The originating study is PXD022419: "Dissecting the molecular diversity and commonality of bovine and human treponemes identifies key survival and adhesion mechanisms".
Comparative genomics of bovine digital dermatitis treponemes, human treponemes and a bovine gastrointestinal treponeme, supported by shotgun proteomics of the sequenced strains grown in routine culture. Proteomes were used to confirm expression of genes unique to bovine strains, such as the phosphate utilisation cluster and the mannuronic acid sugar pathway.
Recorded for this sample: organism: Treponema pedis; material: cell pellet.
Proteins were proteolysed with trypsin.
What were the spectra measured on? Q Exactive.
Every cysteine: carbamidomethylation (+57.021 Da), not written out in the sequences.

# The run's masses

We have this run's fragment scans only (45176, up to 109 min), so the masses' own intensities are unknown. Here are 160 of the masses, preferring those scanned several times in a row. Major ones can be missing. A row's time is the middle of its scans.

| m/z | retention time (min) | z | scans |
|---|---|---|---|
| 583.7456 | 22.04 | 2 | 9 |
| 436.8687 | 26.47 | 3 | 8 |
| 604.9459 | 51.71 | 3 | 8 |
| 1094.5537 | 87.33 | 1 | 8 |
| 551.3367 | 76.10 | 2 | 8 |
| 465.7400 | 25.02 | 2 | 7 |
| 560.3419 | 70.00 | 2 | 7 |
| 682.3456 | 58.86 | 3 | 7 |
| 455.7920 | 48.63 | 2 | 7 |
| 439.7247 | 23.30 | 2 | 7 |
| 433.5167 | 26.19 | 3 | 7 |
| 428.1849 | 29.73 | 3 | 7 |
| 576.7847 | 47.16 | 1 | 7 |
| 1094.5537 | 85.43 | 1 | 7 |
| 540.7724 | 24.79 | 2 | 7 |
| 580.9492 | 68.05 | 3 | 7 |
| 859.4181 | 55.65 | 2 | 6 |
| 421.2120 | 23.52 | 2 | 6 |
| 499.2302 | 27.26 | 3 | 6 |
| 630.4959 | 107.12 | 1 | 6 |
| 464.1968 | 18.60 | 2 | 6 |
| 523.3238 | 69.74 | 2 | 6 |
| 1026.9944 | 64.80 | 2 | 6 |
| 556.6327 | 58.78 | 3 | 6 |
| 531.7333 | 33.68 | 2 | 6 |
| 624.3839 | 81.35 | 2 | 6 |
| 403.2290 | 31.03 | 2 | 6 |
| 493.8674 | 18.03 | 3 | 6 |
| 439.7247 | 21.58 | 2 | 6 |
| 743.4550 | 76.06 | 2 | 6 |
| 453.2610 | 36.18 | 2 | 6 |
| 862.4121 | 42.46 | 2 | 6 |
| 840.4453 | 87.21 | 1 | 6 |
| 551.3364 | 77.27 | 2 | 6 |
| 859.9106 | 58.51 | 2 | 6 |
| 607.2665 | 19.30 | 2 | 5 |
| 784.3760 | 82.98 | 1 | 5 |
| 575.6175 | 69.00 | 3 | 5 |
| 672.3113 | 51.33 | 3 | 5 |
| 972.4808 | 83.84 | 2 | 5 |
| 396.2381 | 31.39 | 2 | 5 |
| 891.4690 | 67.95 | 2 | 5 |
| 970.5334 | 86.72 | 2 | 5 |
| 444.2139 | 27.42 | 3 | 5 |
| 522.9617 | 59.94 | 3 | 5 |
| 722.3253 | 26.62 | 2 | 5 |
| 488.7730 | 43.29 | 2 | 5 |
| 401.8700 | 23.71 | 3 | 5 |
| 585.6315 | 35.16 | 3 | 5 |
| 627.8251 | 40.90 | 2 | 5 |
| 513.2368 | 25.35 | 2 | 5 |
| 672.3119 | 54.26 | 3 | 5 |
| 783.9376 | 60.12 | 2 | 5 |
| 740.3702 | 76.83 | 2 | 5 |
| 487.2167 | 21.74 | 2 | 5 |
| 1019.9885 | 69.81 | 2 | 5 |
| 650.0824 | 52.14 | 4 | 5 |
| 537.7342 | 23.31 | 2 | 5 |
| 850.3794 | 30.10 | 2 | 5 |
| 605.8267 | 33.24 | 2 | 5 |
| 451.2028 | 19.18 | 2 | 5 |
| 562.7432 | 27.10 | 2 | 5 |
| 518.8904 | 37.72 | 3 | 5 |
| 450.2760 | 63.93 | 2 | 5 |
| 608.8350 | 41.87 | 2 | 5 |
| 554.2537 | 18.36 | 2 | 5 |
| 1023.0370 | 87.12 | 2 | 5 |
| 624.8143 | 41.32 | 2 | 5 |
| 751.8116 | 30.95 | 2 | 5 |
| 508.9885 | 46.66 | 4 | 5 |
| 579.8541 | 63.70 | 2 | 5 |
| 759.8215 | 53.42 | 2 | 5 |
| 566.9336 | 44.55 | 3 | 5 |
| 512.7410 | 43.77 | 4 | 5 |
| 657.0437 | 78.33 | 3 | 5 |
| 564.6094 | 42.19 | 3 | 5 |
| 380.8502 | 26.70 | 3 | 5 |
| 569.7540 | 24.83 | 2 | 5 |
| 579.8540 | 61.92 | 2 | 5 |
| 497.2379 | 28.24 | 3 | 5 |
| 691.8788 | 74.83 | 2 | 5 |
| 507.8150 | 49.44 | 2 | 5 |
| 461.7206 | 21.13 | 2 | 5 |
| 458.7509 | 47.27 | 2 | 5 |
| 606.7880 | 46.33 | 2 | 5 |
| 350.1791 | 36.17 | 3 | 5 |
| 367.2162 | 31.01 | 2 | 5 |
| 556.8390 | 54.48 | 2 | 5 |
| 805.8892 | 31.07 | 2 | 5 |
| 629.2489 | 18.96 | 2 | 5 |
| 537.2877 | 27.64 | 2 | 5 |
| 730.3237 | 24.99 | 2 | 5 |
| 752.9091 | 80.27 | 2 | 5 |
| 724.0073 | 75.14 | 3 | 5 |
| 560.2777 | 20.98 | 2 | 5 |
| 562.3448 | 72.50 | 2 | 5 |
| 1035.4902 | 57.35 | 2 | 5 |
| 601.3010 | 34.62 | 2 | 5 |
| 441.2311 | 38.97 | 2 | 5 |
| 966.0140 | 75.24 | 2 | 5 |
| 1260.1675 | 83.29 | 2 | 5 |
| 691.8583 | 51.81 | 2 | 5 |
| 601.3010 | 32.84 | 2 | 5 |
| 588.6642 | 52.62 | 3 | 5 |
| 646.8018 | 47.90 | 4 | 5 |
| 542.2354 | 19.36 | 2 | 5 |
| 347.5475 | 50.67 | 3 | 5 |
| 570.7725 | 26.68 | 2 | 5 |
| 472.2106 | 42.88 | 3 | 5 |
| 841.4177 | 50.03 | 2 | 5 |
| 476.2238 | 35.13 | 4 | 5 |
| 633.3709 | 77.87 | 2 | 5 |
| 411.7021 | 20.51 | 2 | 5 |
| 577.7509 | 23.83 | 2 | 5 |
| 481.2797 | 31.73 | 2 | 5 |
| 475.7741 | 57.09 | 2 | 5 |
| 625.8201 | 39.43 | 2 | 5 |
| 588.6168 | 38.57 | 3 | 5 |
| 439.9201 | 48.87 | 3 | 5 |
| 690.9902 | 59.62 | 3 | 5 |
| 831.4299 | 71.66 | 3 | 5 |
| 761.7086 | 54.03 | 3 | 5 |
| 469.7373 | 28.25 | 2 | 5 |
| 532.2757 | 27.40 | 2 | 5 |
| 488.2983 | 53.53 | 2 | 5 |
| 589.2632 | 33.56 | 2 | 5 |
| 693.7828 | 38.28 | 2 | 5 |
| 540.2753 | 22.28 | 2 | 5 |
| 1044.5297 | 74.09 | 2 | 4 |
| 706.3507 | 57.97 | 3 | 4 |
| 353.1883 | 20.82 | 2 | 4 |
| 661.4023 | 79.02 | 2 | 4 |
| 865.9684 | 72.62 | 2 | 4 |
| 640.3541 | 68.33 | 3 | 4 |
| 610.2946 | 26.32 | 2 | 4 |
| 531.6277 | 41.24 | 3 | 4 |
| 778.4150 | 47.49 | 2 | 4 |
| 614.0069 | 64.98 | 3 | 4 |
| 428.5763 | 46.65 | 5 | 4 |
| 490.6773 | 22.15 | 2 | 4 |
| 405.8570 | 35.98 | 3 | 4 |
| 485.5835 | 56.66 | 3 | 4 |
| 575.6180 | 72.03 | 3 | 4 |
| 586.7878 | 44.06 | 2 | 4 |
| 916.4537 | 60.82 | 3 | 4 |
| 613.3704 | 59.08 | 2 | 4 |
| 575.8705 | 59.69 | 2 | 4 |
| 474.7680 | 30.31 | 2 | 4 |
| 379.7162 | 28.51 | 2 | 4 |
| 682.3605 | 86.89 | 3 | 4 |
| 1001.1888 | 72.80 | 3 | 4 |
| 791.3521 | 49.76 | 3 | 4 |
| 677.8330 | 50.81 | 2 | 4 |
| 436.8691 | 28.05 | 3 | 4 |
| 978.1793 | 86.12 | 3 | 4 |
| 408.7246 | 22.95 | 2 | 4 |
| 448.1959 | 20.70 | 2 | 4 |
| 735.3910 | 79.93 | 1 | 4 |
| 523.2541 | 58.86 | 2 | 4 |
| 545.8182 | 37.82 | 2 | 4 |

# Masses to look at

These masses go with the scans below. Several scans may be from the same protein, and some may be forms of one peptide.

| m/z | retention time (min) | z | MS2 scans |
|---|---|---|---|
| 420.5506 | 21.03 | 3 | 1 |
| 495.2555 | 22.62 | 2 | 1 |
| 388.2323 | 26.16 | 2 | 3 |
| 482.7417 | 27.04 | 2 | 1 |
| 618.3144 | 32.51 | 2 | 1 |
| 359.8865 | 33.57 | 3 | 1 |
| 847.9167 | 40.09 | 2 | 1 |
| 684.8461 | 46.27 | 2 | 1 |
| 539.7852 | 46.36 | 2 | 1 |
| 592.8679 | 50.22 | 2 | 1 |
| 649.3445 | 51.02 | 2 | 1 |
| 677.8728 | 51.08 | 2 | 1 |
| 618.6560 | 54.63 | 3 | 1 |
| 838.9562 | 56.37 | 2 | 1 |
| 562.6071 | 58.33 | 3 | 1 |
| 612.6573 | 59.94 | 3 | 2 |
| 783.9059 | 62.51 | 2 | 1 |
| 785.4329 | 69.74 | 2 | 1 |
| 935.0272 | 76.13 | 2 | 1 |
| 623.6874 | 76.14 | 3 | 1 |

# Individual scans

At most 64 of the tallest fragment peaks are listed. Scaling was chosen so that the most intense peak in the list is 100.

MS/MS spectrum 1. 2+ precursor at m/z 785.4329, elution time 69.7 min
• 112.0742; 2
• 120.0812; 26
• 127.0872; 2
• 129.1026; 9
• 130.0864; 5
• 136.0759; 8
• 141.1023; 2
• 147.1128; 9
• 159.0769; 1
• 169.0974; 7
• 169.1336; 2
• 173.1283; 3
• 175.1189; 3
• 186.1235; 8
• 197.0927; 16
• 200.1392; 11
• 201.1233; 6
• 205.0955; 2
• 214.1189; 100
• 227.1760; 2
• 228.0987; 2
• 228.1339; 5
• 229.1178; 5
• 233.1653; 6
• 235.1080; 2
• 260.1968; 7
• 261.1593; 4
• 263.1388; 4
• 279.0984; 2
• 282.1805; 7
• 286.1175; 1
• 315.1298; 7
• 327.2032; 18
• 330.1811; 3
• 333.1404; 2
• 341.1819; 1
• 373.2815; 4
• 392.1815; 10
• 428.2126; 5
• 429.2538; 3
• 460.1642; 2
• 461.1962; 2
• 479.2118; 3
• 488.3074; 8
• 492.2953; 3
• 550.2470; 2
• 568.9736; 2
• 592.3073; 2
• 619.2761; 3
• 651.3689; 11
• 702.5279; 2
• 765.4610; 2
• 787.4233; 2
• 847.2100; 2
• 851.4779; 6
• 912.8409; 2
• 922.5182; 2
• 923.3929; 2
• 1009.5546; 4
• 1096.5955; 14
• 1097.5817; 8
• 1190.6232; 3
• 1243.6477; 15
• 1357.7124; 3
Explained peaks: 147.11 [y(1) +K], 260.20 [y(2) +L], 373.28 [y(3) +I], 488.31 [y(4) +D], 651.37 [y(5) +Y], 851.48 [y(7) +SI], 922.52 [y(8) +A], 1009.55 [y(9) +S], 1096.60 [y(10) +S], 1243.65 [y(11) +F], 214.12 [b(2) +VN], 327.20 [b(3) +L], 129.10 [y(1)-H2O], 130.09 [y(1)-NH3], 197.09 [b(2)-NH3], 186.12 [a(2)], 159.08 [int SA], 173.13 [int SI-CO], 200.14 [int NL-CO], 201.12 [int SI], 227.18 [int IL], 228.13 [int NL], 229.12 [int DI], 233.17 [int LF-CO], 235.11 [int FS], 261.16 [int LF], 279.10 [int YD], 333.14 [int SSAS], 392.18 [int IYD], 479.21 [int SIYD], 120.08 [imm. F], 136.08 [imm. Y]
Rank 1: VNLFSSASIYDILK (99%)

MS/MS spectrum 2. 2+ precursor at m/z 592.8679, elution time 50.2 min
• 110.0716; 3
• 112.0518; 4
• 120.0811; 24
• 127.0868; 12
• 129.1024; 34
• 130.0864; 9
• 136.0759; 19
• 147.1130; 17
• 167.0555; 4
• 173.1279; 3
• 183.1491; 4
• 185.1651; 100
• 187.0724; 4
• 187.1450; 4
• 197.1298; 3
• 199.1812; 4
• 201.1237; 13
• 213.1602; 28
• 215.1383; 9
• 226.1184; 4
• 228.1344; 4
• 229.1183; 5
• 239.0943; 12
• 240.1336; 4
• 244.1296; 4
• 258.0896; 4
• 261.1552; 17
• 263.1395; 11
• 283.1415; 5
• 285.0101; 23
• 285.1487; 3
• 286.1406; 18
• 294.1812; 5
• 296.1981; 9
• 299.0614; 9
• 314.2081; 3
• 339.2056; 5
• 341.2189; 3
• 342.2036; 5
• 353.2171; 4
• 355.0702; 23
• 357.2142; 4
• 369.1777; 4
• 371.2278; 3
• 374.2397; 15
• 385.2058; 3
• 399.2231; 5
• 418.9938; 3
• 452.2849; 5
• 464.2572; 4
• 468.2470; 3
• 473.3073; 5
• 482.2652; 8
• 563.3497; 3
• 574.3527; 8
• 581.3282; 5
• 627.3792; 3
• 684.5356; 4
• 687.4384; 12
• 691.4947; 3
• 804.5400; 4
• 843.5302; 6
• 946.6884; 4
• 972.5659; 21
Explained peaks: 147.11 [y(1) +K], 261.16 [y(2) +N], 374.24 [y(3) +L], 473.31 [y(4) +V], 574.35 [y(5) +T], 687.44 [y(6) +L], 843.53 [y(8) +GV], 972.57 [y(9) +E], 213.16 [b(2) +IV], 342.20 [b(3) +E], 399.22 [b(4) +G], 129.10 [y(1)-H2O], 130.09 [y(1)-NH3], 244.13 [y(2)-NH3], 357.21 [y(3)-NH3], 185.17 [a(2)], 314.21 [a(3)], 371.23 [a(4)], 173.13 [int TV-CO], 187.07 [int EG], 187.15 [int LT-CO], 197.13 [int LT-H2O], 201.12 [int TV], 215.14 [int LT], 228.13 [int LN], 229.12 [int VE], 286.14 [int VEG], 385.21 [int VEGV]
Rank 1: IVEGVLTVLNK (99%)

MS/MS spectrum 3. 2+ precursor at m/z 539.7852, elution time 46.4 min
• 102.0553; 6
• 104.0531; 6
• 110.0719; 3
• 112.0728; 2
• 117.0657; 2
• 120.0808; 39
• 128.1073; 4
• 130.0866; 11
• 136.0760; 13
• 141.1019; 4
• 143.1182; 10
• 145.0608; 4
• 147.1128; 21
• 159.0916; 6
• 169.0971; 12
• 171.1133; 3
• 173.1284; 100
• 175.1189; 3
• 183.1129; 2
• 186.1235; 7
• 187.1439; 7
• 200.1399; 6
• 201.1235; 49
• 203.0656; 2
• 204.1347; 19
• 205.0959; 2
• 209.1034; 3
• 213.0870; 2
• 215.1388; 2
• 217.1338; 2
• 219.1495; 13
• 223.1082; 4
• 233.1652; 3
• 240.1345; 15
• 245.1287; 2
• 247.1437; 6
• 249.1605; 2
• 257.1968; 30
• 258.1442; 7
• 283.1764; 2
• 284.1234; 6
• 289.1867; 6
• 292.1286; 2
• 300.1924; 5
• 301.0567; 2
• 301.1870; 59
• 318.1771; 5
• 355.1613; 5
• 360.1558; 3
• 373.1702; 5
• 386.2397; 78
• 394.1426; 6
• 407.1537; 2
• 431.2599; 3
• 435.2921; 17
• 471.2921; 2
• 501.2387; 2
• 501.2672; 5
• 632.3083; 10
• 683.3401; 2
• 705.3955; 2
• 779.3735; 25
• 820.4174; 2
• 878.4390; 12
Explained peaks: 147.11 [y(1) +K], 289.19 [y(3) +AA], 386.24 [y(4) +P], 501.27 [y(5) +D], 632.31 [y(6) +M], 779.37 [y(7) +F], 878.44 [y(8) +V], 201.12 [b(2) +SL], 300.19 [b(3) +V], 130.09 [y(1)-NH3], 200.14 [y(2)-H2O], 183.11 [b(2)-H2O], 173.13 [a(2)], 141.10 [int PA-CO], 169.10 [int PA], 213.09 [int DP], 219.15 [int VF-CO], 240.13 [int PAA], 247.14 [int VF], 284.12 [int DPA], 355.16 [int DPAA], 394.14 [int FMD], 104.05 [imm. M], 120.08 [imm. F]
Rank 1: SLVFMDPAAK (99%)

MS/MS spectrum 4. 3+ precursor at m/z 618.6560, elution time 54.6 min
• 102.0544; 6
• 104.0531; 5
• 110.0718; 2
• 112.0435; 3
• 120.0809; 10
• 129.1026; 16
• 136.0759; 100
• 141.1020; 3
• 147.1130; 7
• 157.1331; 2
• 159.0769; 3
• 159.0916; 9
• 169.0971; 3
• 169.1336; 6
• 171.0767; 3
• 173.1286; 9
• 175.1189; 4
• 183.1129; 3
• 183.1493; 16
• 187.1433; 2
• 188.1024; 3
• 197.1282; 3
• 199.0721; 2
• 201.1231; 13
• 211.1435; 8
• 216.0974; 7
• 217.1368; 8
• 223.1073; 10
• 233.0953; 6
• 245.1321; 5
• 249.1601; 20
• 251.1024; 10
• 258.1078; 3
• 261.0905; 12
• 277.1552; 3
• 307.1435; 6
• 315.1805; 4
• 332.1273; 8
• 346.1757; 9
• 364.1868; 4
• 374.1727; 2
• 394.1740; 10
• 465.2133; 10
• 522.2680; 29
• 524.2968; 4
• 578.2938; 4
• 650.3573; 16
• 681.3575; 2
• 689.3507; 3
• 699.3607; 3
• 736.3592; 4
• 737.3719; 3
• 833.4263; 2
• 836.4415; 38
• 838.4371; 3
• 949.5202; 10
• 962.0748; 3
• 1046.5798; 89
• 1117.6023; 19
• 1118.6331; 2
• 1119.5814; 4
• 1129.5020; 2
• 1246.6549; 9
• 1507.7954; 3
Explained peaks: 175.12 [y(1) +R], 522.27 [y(4) +PSY], 650.36 [y(5) +K], 836.44 [y(6) +W], 949.52 [y(7) +I], 1046.58 [y(8) +P], 1117.60 [y(9) +A], 1246.65 [y(10) +E], 689.35 [y(11)++ +M], 201.12 [b(2) +LS], 364.19 [b(3) +Y], 737.37 [y(12)-NH3++], 183.11 [b(2)-H2O], 346.18 [b(3)-H2O], 173.13 [a(2)], 141.10 [int AP-CO], 169.10 [int AP], 183.15 [int PI-CO], 211.14 [int PI], 217.14 [int IM-CO], 223.11 [int SY-CO], 233.10 [int ME-CO], 245.13 [int IM], 249.16 [int YI-CO], 251.10 [int SY], 261.09 [int ME], 277.16 [int YI], 315.18 [int WK], 332.13 [int MEA], 374.17 [int IME], 102.05 [imm. E], 104.05 [imm. M], 136.08 [imm. Y], 159.09 [imm. W]
Rank 1: LSYIMEAPIWKPSYR (90%)

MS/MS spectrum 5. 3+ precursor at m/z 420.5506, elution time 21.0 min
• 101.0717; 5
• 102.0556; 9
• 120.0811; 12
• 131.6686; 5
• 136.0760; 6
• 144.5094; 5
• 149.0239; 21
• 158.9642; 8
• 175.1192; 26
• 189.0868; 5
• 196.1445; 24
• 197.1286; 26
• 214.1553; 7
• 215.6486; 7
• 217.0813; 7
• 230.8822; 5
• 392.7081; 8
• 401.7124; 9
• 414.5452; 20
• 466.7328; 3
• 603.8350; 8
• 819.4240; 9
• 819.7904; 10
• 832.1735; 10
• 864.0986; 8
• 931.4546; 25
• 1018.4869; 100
Explained peaks: 175.12 [y(1) +R], 215.65 [y(3)++ +RV], 401.71 [y(6)++ +EQD], 931.45 [y(7) +E], 1018.49 [y(8) +S], 392.71 [y(6)-H2O++], 101.07 [a(1)], 214.16 [a(2)], 414.55 [parent-H2O+++], 189.09 [int SE-CO], 217.08 [int SE], 102.06 [imm. E]
Rank 1: QLSEEQDRVR (85%) / anything else (15%)

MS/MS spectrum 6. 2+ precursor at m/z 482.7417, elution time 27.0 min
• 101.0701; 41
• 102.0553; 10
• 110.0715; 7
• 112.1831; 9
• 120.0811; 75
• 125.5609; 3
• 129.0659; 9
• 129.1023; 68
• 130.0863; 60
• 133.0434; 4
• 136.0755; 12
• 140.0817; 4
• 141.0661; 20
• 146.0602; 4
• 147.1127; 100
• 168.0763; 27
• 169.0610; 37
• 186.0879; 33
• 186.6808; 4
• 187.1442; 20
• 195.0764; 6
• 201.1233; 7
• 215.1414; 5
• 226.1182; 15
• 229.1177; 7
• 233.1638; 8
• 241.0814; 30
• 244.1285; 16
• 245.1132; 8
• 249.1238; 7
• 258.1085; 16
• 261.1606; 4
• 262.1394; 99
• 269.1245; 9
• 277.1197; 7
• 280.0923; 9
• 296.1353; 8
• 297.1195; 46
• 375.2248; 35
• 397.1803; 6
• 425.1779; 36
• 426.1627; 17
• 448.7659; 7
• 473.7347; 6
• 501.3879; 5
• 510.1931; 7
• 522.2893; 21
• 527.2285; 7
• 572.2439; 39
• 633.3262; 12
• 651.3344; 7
Explained peaks: 147.11 [y(1) +K], 262.14 [y(2) +D], 375.22 [y(3) +L], 522.29 [y(4) +F], 651.33 [y(5) +E], 186.09 [b(2) +QG], 129.10 [y(1)-H2O], 130.09 [y(1)-NH3], 244.13 [y(2)-H2O], 245.11 [y(2)-NH3], 633.33 [y(5)-H2O], 168.08 [b(2)-H2O], 169.06 [b(2)-NH3], 296.14 [b(3)-H2O], 297.12 [b(3)-NH3], 425.18 [b(4)-H2O], 426.16 [b(4)-NH3], 572.24 [b(5)-H2O], 101.07 [a(1)], 473.73 [parent-H2O++], 201.12 [int LD-CO], 229.12 [int LD], 233.16 [int FL-CO], 249.12 [int EF-CO], 258.11 [int QE], 261.16 [int FL], 277.12 [int EF], 102.06 [imm. E], 120.08 [imm. F]
Rank 1: QGQEFLDK (99%)

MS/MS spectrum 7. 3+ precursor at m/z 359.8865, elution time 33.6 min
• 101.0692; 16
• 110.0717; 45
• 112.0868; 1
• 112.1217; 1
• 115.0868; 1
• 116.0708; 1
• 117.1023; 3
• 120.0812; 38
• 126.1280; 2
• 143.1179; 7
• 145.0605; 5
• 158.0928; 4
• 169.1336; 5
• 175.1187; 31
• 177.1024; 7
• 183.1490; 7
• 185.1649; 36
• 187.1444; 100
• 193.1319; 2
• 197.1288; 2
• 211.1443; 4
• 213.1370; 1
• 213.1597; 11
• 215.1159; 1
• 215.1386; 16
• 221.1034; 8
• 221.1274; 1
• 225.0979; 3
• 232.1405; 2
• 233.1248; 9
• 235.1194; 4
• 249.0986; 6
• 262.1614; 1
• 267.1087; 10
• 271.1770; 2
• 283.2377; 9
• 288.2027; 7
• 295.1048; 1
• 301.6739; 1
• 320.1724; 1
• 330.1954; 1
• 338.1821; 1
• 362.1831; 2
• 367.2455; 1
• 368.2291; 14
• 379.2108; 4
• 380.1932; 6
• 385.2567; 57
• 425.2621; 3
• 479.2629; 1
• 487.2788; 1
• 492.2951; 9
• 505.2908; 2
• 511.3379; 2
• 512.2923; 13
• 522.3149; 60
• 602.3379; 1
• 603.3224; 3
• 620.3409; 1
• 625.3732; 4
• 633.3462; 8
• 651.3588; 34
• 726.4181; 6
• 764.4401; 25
Explained peaks: 175.12 [y(1) +R], 288.20 [y(2) +I], 385.26 [y(3) +P], 193.13 [y(3)++], 522.31 [y(4) +H], 651.36 [y(5) +E], 764.44 [y(6) +I], 215.14 [b(2) +TL], 158.09 [y(1)-NH3], 271.18 [y(2)-NH3], 367.25 [y(3)-H2O], 368.23 [y(3)-NH3], 505.29 [y(4)-NH3], 633.35 [y(5)-H2O], 197.13 [b(2)-H2O], 187.14 [a(2)], 183.15 [int PI-CO], 185.16 [int LV-CO], 211.14 [int PI], 213.16 [int LV], 235.12 [int HP], 249.10 [int EH-H2O], 267.11 [int EH], 362.18 [int IEH-H2O], 380.19 [int IEH], 479.26 [int VIEH], 110.07 [imm. H], 112.09 [imm. R-NH3]
Rank 1: TLVIEHPIR (99%)

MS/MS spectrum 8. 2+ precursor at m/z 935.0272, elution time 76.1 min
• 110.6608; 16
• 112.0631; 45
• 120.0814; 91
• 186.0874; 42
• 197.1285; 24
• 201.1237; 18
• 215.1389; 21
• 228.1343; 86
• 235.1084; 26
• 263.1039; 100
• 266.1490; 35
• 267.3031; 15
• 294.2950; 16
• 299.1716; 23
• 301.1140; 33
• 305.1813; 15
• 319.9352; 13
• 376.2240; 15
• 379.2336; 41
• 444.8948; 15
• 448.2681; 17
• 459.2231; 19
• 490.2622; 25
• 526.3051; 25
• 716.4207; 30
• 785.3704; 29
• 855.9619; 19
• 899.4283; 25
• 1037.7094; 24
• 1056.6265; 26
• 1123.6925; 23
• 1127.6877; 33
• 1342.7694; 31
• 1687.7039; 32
Explained peaks: 305.18 [y(3) +SAK], 376.22 [y(4) +A], 490.26 [y(5) +N], 716.42 [y(7) +IL], 1056.63 [y(10) +LNL], 1127.69 [y(11) +A], 1342.77 [y(13) +NT], 228.13 [b(2) +LN], 299.17 [b(3) +A], 201.12 [y(2)-NH3], 301.11 [int NAD]
Rank 1: LNADLNTALNLILNASAK (99%)

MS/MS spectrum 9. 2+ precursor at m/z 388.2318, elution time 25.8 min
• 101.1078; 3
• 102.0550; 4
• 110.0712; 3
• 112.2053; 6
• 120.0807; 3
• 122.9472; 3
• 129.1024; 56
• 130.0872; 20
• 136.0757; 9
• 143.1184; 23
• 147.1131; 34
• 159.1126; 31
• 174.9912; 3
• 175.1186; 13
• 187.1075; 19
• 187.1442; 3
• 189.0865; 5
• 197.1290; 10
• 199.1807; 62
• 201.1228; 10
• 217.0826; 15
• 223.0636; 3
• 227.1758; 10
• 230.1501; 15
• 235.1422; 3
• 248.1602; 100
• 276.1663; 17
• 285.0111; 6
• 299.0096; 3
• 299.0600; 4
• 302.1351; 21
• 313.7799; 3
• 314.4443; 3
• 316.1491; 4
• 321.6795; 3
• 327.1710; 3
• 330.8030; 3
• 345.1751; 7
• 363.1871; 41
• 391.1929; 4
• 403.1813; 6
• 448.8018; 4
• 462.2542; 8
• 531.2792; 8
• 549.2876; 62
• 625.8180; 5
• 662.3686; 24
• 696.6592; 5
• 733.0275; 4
Explained peaks: 147.11 [y(1) +K], 248.16 [y(2) +T], 363.19 [y(3) +D], 462.25 [y(4) +V], 549.29 [y(5) +S], 662.37 [y(6) +L], 227.18 [b(2) +IL], 129.10 [y(1)-H2O], 130.09 [y(1)-NH3], 230.15 [y(2)-H2O], 345.18 [y(3)-H2O], 531.28 [y(5)-H2O], 199.18 [a(2)], 159.11 [int SV-CO], 187.11 [int SV], 189.09 [int DT-CO], 201.12 [int LS], 217.08 [int DT], 302.14 [int SVD], 316.15 [int VDT], 403.18 [int SVDT], 101.11 [imm. K]
Rank 1: ILSVDTK (99%)

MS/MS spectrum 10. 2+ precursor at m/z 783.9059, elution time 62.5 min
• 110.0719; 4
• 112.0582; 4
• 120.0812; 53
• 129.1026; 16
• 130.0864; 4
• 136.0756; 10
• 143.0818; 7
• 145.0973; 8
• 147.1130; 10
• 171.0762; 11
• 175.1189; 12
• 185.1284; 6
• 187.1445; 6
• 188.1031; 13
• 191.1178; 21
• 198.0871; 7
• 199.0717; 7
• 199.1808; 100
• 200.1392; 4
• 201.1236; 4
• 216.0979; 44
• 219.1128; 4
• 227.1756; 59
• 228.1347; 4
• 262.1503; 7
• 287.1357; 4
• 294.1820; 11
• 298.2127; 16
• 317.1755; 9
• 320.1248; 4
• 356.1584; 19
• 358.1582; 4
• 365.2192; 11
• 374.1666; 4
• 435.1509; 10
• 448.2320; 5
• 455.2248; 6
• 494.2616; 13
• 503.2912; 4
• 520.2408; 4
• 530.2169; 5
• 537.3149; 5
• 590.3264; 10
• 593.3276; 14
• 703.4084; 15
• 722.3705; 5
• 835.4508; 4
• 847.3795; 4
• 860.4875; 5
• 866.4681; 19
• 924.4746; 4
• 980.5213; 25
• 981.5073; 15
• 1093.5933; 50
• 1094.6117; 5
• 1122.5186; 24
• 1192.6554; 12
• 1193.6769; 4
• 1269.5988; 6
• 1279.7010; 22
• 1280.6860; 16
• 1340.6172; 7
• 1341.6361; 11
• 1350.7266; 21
Explained peaks: 147.11 [y(1) +K], 294.18 [y(2) +F], 365.22 [y(3) +A], 494.26 [y(4) +E], 593.33 [y(5) +V], 722.37 [y(6) +E], 835.45 [y(7) +I], 1122.52 [y(10) +GDD], 1269.60 [y(11) +F], 227.18 [b(2) +II], 298.21 [b(3) +A], 129.10 [y(1)-H2O], 130.09 [y(1)-NH3], 199.18 [a(2)], 320.12 [int FGD], 358.16 [int DIE], 435.15 [int FGDD], 120.08 [imm. F]
Rank 1: IIAFGDDIEVEAFK (99%)
Apparently also in the isolation window: NTASVLNYLSQLSR [z=2] - 175.12 [y(1)], 216.10 [b(2)], 262.15 [y(2)], 287.14 [b(3)], 374.17 [b(4)], 503.29 [y(4)], 590.33 [y(5)], 703.41 [y(6)], 866.47 [y(7)], 980.52 [y(8)], 1093.59 [y(9)], 1279.70 [y(11)]

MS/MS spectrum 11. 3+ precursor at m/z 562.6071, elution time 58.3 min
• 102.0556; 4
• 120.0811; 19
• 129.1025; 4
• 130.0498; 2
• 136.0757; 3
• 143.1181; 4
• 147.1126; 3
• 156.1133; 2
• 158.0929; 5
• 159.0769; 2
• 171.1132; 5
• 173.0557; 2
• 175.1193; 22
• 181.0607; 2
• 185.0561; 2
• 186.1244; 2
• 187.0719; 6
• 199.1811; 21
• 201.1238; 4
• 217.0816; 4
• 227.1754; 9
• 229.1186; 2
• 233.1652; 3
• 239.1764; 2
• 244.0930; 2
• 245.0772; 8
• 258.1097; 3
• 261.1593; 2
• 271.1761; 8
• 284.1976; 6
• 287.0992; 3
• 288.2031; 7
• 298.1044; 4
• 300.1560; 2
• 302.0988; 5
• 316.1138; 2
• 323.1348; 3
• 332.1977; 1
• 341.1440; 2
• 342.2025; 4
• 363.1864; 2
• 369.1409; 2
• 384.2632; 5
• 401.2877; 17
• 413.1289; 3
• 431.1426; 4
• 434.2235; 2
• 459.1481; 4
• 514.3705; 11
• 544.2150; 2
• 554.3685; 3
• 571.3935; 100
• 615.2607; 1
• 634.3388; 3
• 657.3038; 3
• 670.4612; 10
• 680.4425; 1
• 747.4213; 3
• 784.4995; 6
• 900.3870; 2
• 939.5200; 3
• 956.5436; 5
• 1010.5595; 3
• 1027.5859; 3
Explained peaks: 147.11 [y(1) +K], 363.19 [y(3) +SE], 434.22 [y(4) +A], 634.34 [y(6) +SL], 747.42 [y(7) +I], 129.10 [y(1)-H2O], 158.09 [a(2)], 102.06 [imm. E], 120.08 [imm. F]
Rank 1: NAASEGDFFISLASEK (90%)
Apparently also in the isolation window: LLDEGEAGDNVGLLLR [z=3] - 175.12 [y(1)], 227.18 [b(2)], 288.20 [y(2)], 342.20 [b(3)], 401.29 [y(3)], 514.37 [y(4)], 571.39 [y(5)], 657.30 [b(6)], 670.46 [y(6)], 784.50 [y(7)], 900.39 [b(9)], 956.54 [y(9)], 1027.59 [y(10)]

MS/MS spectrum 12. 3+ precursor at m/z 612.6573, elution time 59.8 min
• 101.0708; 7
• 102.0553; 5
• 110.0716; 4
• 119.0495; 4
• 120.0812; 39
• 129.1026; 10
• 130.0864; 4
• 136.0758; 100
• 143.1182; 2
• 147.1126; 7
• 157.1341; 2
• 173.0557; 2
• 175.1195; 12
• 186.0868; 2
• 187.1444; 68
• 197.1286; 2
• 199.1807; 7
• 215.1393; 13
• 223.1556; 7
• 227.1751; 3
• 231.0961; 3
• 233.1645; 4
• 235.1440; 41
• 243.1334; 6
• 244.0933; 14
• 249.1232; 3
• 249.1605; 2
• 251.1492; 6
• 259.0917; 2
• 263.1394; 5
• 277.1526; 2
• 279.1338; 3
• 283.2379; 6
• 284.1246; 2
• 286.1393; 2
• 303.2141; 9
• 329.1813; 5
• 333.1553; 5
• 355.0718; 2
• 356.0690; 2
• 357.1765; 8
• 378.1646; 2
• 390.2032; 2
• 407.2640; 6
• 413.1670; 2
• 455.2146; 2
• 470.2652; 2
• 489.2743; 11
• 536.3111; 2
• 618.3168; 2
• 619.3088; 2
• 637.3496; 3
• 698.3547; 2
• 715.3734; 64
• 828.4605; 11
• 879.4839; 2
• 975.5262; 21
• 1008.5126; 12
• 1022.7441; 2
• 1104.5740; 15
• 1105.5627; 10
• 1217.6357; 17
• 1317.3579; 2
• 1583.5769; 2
Explained peaks: 175.12 [y(1) +R], 303.21 [y(2) +K], 489.27 [y(4) +GE], 618.32 [y(5) +E], 715.37 [y(6) +P], 828.46 [y(7) +L], 975.53 [y(8) +F], 1104.57 [y(9) +E], 1217.64 [y(10) +L], 263.14 [b(2) +YV], 619.31 [b(6)], 1008.51 [b(9) +LEF], 698.35 [y(6)-NH3], 235.14 [a(2)], 173.06 [int GD], 199.18 [int LL-CO], 215.14 [int LE-CO], 227.18 [int LL], 243.13 [int LE], 244.09 [int GDA], 284.12 [int PEG], 357.18 [int GDAL], 390.20 [int LEF], 413.17 [int PEGE], 102.06 [imm. E], 120.08 [imm. F], 136.08 [imm. Y]
Rank 1: YVGDALLEFLPEGEKR (99%)

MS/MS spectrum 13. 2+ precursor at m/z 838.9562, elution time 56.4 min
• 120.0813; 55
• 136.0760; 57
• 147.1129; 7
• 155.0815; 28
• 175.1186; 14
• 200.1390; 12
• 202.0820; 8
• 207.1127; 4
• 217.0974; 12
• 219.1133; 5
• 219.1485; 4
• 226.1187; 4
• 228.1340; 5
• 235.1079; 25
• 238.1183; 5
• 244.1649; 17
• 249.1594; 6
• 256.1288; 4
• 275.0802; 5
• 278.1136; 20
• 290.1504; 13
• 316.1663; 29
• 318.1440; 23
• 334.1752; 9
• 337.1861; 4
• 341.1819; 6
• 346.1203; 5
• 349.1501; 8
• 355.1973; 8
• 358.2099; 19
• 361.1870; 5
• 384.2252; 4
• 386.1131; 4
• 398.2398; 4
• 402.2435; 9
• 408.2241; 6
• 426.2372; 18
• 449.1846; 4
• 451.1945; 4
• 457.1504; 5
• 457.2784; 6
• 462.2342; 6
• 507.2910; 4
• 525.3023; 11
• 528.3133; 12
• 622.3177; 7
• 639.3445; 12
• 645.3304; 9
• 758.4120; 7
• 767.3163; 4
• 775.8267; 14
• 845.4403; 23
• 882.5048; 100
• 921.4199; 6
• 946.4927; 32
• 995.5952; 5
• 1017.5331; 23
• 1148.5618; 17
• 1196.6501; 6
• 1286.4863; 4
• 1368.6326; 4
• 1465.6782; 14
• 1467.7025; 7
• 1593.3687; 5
Explained peaks: 147.11 [y(1) +K], 244.16 [y(2) +P], 358.21 [y(3) +N], 457.28 [y(4) +V], 528.31 [y(5) +A], 882.50 [y(9)], 995.60 [y(10) +I], 1196.65 [y(12) +SN], 235.11 [b(2) +FS], 334.18 [b(3) +V], 341.18 [y(3)-NH3], 384.23 [y(8)-H2O++], 217.10 [b(2)-H2O], 316.17 [b(3)-H2O], 207.11 [a(2)], 238.12 [int PGT-H2O], 256.13 [int PGT], 349.15 [int FSN], 355.20 [int PGTV], 426.24 [int PGTVA], 462.23 [int FSNI], 525.30 [int PGTVAV], 120.08 [imm. F]
Rank 1: FSVFSNIPGTVAVNPK (99%)

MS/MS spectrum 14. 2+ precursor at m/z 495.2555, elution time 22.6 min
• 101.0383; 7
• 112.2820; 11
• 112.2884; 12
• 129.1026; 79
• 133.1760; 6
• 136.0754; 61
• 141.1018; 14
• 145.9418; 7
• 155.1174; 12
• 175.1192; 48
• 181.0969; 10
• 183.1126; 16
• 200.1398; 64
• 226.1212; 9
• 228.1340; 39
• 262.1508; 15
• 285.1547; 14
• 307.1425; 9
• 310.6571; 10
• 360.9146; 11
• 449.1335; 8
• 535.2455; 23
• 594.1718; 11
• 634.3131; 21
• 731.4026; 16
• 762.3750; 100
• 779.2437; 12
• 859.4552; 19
Explained peaks: 175.12 [y(1) +R], 262.15 [y(2) +S], 535.25 [y(5) +GSE], 634.31 [y(6) +V], 762.38 [y(8) +GA], 228.13 [b(2) +NL], 285.15 [b(3) +G], 200.14 [a(2)]
Rank 1: NLGAVGSESR (99%)

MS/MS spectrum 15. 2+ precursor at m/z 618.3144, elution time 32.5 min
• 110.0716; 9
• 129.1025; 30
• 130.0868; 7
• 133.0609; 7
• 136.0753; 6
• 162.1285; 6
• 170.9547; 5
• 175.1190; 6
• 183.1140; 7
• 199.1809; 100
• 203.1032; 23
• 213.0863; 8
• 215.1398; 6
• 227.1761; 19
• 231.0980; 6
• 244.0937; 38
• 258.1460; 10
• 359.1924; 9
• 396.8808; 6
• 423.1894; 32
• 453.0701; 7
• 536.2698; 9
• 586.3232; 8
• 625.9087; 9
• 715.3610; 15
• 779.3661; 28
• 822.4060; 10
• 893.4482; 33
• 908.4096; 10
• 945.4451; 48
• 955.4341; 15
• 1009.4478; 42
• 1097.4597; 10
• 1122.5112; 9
Explained peaks: 423.19 [y(3) +M(+15.99)EK], 536.27 [y(4) +L], 779.37 [y(6) +EN], 908.41 [y(7) +E], 1009.45 [y(8) +T], 227.18 [b(2) +LL], 129.10 [y(1)-H2O], 130.09 [y(1)-NH3], 258.15 [y(2)-H2O], 359.19 [y(3)-CH4SO], 586.32 [y(5)-CH4SO], 715.36 [y(6)-CH4SO], 199.18 [a(2)], 203.10 [int TE-CO], 213.09 [int TE-H2O], 215.14 [int LT], 231.10 [int TE], 244.09 [int EN]
Rank 1: LLTEENLM(+15.99)EK (99%)

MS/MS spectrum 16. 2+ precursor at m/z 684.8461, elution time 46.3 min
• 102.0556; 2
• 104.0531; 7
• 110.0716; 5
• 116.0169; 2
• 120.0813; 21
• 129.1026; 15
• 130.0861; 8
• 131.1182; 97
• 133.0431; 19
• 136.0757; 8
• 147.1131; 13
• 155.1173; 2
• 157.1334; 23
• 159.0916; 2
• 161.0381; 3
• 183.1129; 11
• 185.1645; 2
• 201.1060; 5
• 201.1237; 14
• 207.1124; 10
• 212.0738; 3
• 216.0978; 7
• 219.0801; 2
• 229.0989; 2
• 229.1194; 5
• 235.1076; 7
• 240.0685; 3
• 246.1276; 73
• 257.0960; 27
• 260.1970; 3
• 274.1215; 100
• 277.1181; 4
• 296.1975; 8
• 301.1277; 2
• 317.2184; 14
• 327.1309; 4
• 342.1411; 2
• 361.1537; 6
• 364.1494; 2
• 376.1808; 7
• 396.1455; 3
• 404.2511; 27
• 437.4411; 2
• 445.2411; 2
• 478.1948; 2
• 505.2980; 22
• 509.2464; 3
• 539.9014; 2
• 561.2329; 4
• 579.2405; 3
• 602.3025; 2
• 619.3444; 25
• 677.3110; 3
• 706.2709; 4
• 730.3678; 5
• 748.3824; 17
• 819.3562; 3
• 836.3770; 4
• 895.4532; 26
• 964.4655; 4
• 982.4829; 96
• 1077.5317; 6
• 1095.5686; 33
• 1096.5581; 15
Explained peaks: 147.11 [y(1) +K], 260.20 [y(2) +L], 317.22 [y(3) +G], 404.25 [y(4) +S], 505.30 [y(5) +T], 619.34 [y(6) +N], 748.38 [y(7) +E], 895.45 [y(8) +F], 982.48 [y(9) +S], 1095.57 [y(10) +I], 274.12 [b(2) +LC], 129.10 [y(1)-H2O], 130.09 [y(1)-NH3], 730.37 [y(7)-H2O], 964.47 [y(9)-H2O], 246.13 [a(2)], 183.11 [int IS-H2O], 201.12 [int IS], 207.11 [int SF-CO], 216.10 [int NT], 235.11 [int SF], 277.12 [int FE], 361.15 [int CIS], 364.15 [int SFE], 478.19 [int SFEN], 102.06 [imm. E], 120.08 [imm. F], 133.04 [imm. C(cam)]
Rank 1: LCISFENTSGLK (99%)

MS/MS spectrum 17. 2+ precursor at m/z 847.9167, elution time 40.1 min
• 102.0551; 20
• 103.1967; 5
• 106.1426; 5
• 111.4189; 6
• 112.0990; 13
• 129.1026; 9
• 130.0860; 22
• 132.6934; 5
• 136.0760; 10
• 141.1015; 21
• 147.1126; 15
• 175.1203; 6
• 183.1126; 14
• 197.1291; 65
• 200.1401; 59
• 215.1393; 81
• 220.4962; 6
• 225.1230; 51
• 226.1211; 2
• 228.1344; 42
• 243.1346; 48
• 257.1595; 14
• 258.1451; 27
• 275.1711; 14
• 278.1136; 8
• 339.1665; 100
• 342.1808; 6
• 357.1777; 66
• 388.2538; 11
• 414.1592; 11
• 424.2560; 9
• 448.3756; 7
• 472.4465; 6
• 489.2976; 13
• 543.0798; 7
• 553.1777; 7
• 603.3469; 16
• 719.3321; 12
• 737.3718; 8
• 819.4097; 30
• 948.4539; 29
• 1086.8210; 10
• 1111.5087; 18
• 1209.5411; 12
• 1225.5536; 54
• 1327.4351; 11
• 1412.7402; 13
Explained peaks: 147.11 [y(1) +K], 275.17 [y(2) +Q], 388.25 [y(3) +L], 489.30 [y(4) +T], 603.35 [y(5) +N], 819.41 [y(7) +SE], 948.45 [y(8) +E], 1111.51 [y(9) +Y], 1225.55 [y(10) +N], 243.13 [b(2) +EL], 357.18 [b(3) +N], 129.10 [y(1)-H2O], 130.09 [y(1)-NH3], 257.16 [y(2)-H2O], 258.15 [y(2)-NH3], 225.12 [b(2)-H2O], 339.17 [b(3)-H2O], 102.06 [a(1)], 215.14 [a(2)], 200.14 [int LN-CO], 228.13 [int LN], 278.11 [int NY], 136.08 [imm. Y]
Rank 1: ELNINYESENTLQK (99%)

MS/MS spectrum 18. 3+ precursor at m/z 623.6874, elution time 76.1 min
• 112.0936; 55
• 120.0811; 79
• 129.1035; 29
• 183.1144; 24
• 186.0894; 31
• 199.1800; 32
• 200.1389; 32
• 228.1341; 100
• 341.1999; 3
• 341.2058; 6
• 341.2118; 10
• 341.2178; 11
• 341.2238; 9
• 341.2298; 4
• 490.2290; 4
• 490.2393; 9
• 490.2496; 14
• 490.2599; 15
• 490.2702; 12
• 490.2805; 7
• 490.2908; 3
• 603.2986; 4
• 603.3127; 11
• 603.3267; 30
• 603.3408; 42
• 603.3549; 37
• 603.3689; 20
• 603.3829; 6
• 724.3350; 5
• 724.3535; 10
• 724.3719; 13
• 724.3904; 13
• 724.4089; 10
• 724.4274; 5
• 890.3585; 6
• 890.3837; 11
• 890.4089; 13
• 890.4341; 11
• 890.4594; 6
Explained peaks: 490.26 [y(5)], 603.34 [y(6) +L], 228.13 [b(2) +LN], 129.10 [y(1)-H2O], 724.35 [b(7)-H2O], 200.14 [a(2)], 341.22 [int LNL]
Rank 1: LNADLNTALNLILNASAK (60%) / anything else (40%)

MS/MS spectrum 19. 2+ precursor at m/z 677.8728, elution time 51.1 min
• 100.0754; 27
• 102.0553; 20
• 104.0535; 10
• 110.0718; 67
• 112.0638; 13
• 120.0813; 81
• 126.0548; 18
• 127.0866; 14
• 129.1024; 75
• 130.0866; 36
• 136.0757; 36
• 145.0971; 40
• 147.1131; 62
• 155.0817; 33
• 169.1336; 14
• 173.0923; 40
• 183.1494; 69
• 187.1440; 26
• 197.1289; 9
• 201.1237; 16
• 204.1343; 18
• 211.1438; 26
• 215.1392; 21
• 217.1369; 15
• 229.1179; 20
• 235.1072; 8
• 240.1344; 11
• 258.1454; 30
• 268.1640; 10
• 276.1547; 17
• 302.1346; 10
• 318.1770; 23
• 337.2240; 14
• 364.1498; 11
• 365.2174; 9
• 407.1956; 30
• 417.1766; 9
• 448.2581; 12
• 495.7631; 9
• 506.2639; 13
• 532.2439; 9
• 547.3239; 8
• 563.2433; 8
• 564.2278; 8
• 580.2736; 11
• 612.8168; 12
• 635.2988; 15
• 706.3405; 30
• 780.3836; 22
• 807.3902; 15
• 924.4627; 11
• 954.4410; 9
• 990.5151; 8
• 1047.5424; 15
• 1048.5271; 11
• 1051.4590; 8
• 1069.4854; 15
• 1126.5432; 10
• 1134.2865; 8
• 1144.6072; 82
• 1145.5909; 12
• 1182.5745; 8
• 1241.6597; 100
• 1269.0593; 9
Explained peaks: 147.11 [y(1) +K], 204.13 [y(2) +G], 318.18 [y(3) +N], 580.27 [y(5) +FD], 780.38 [y(7) +TV], 990.52 [y(9) +PI], 495.76 [y(9)++], 1047.54 [y(10) +G], 1144.61 [y(11) +P], 1241.66 [y(12) +P], 211.14 [b(2) +LP], 365.22 [b(4) +PG], 129.10 [y(1)-H2O], 130.09 [y(1)-NH3], 563.24 [y(5)-NH3], 612.82 [y(12)-NH3++], 183.15 [a(2)], 337.22 [a(4)], 127.09 [int PG-CO], 155.08 [int PG], 187.14 [int IT-CO], 197.13 [int IT-H2O], 201.12 [int TV], 215.14 [int IT], 268.16 [int GPI], 120.08 [imm. F]
Rank 1: LPPGPITVFDNGK (99%)
Apparently also in the isolation window: ATLDFTAEVMEK [z=2] - 173.09 [b(2)], 276.15 [y(2)], 407.20 [y(3)], 506.26 [y(4)], 706.34 [y(6)], 807.39 [y(7)], 1069.49 [y(9)], 1182.57 [y(10)]

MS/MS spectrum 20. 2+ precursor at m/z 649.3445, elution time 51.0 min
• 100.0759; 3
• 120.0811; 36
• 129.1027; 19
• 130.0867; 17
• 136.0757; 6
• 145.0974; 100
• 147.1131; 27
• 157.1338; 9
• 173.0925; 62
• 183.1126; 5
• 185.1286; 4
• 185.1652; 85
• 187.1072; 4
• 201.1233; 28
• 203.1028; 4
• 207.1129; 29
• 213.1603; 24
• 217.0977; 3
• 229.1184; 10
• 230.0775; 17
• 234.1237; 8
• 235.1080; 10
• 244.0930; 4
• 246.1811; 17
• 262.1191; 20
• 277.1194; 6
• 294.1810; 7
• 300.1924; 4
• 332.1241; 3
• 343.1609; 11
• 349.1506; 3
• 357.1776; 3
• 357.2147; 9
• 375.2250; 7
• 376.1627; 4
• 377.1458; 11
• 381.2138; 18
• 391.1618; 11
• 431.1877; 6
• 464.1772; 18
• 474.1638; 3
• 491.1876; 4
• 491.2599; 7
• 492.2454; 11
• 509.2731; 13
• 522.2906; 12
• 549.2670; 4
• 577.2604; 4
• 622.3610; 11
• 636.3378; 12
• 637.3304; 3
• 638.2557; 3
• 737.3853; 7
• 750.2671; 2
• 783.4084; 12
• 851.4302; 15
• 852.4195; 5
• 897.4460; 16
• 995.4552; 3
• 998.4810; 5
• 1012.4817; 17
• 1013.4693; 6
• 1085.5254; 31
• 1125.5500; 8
Explained peaks: 147.11 [y(1) +K], 294.18 [y(2) +F], 381.21 [y(3) +S], 509.27 [y(4) +Q], 622.36 [y(5) +I], 737.39 [y(6) +D], 851.43 [y(7) +N], 1085.53 [y(9) +SF], 213.16 [b(2) +LV], 300.19 [b(3) +S], 129.10 [y(1)-H2O], 130.09 [y(1)-NH3], 491.26 [y(4)-H2O], 492.25 [y(4)-NH3], 185.17 [a(2)], 343.16 [int NDI], 349.15 [int SFN], 357.18 [int DIQ], 377.15 [int FND], 464.18 [int SFND], 120.08 [imm. F]
Rank 1: LVSFNDIQSFK (99%)
Apparently also in the isolation window: TALDNFNFEVK [z=2] - 173.09 [b(2)], 246.18 [y(2)], 375.23 [y(3)], 522.29 [y(4)], 636.34 [y(5)], 783.41 [y(6)], 897.45 [y(7)], 1012.48 [y(8)]

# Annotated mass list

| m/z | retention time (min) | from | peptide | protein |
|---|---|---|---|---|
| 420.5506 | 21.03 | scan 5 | QLSEEQDRVR | DUF4139 domain-containing protein (S6A7Q9) |
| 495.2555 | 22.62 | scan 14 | NLGAVGSESR | DUF4139 domain-containing protein (S6A7Q9) |
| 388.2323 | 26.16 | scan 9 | ILSVDTK | DUF4139 domain-containing protein (S6A7Q9) |
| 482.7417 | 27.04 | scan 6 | QGQEFLDK | DUF4139 domain-containing protein (S6A7Q9) |
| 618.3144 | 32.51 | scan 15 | LLTEENLM(+15.99)EK | DUF4139 domain-containing protein (S6A7Q9) |
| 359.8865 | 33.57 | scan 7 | TLVIEHPIR | DUF4139 domain-containing protein (S6A7Q9) |
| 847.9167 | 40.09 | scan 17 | ELNINYESENTLQK | DUF4139 domain-containing protein (S6A7Q9) |
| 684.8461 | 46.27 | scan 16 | LCISFENTSGLK | DUF4139 domain-containing protein (S6A7Q9) |
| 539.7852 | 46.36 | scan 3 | SLVFMDPAAK | DUF4139 domain-containing protein (S6A7Q9) |
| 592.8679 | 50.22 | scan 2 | IVEGVLTVLNK | DUF4139 domain-containing protein (S6A7Q9) |
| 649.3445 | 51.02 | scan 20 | LVSFNDIQSFK | DUF4139 domain-containing protein (S6A7Q9) |
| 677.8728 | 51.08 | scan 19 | LPPGPITVFDNGK | DUF4139 domain-containing protein (S6A7Q9) |
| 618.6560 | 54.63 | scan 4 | LSYIMEAPIWKPSYR | DUF4139 domain-containing protein (S6A7Q9) |
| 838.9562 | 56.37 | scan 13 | FSVFSNIPGTVAVNPK | DUF4139 domain-containing protein (S6A7Q9) |
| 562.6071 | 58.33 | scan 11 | NAASEGDFFISLASEK | DUF4139 domain-containing protein (S6A7Q9) |
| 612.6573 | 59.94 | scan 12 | YVGDALLEFLPEGEKR | DUF4139 domain-containing protein (S6A7Q9) |
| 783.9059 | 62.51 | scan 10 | IIAFGDDIEVEAFK | DUF4139 domain-containing protein (S6A7Q9) |
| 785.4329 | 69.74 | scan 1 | VNLFSSASIYDILK | DUF4139 domain-containing protein (S6A7Q9) |
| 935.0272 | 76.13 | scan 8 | LNADLNTALNLILNASAK | DUF4139 domain-containing protein (S6A7Q9) |
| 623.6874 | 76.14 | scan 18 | LNADLNTALNLILNASAK (uncertain) | DUF4139 domain-containing protein (S6A7Q9), if the peptide is right |

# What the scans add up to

- Scans 1, 2, 3, 4, 5, 6, 7, 8, 9, 10, 11, 12, 13, 14, 15, 16, 17, 19 and 20: 19 peptides of DUF4139 domain-containing protein (TPE_0016, S6A7Q9, Treponema pedis). These scans cover residues 76-99, 106-119, 138-160, 164-174, 180-197, 216-230, 389-459, 472-482, 500-508, 513-522, 606-615 and 617-634 of its 672 residues. Scan 18 may belong here too.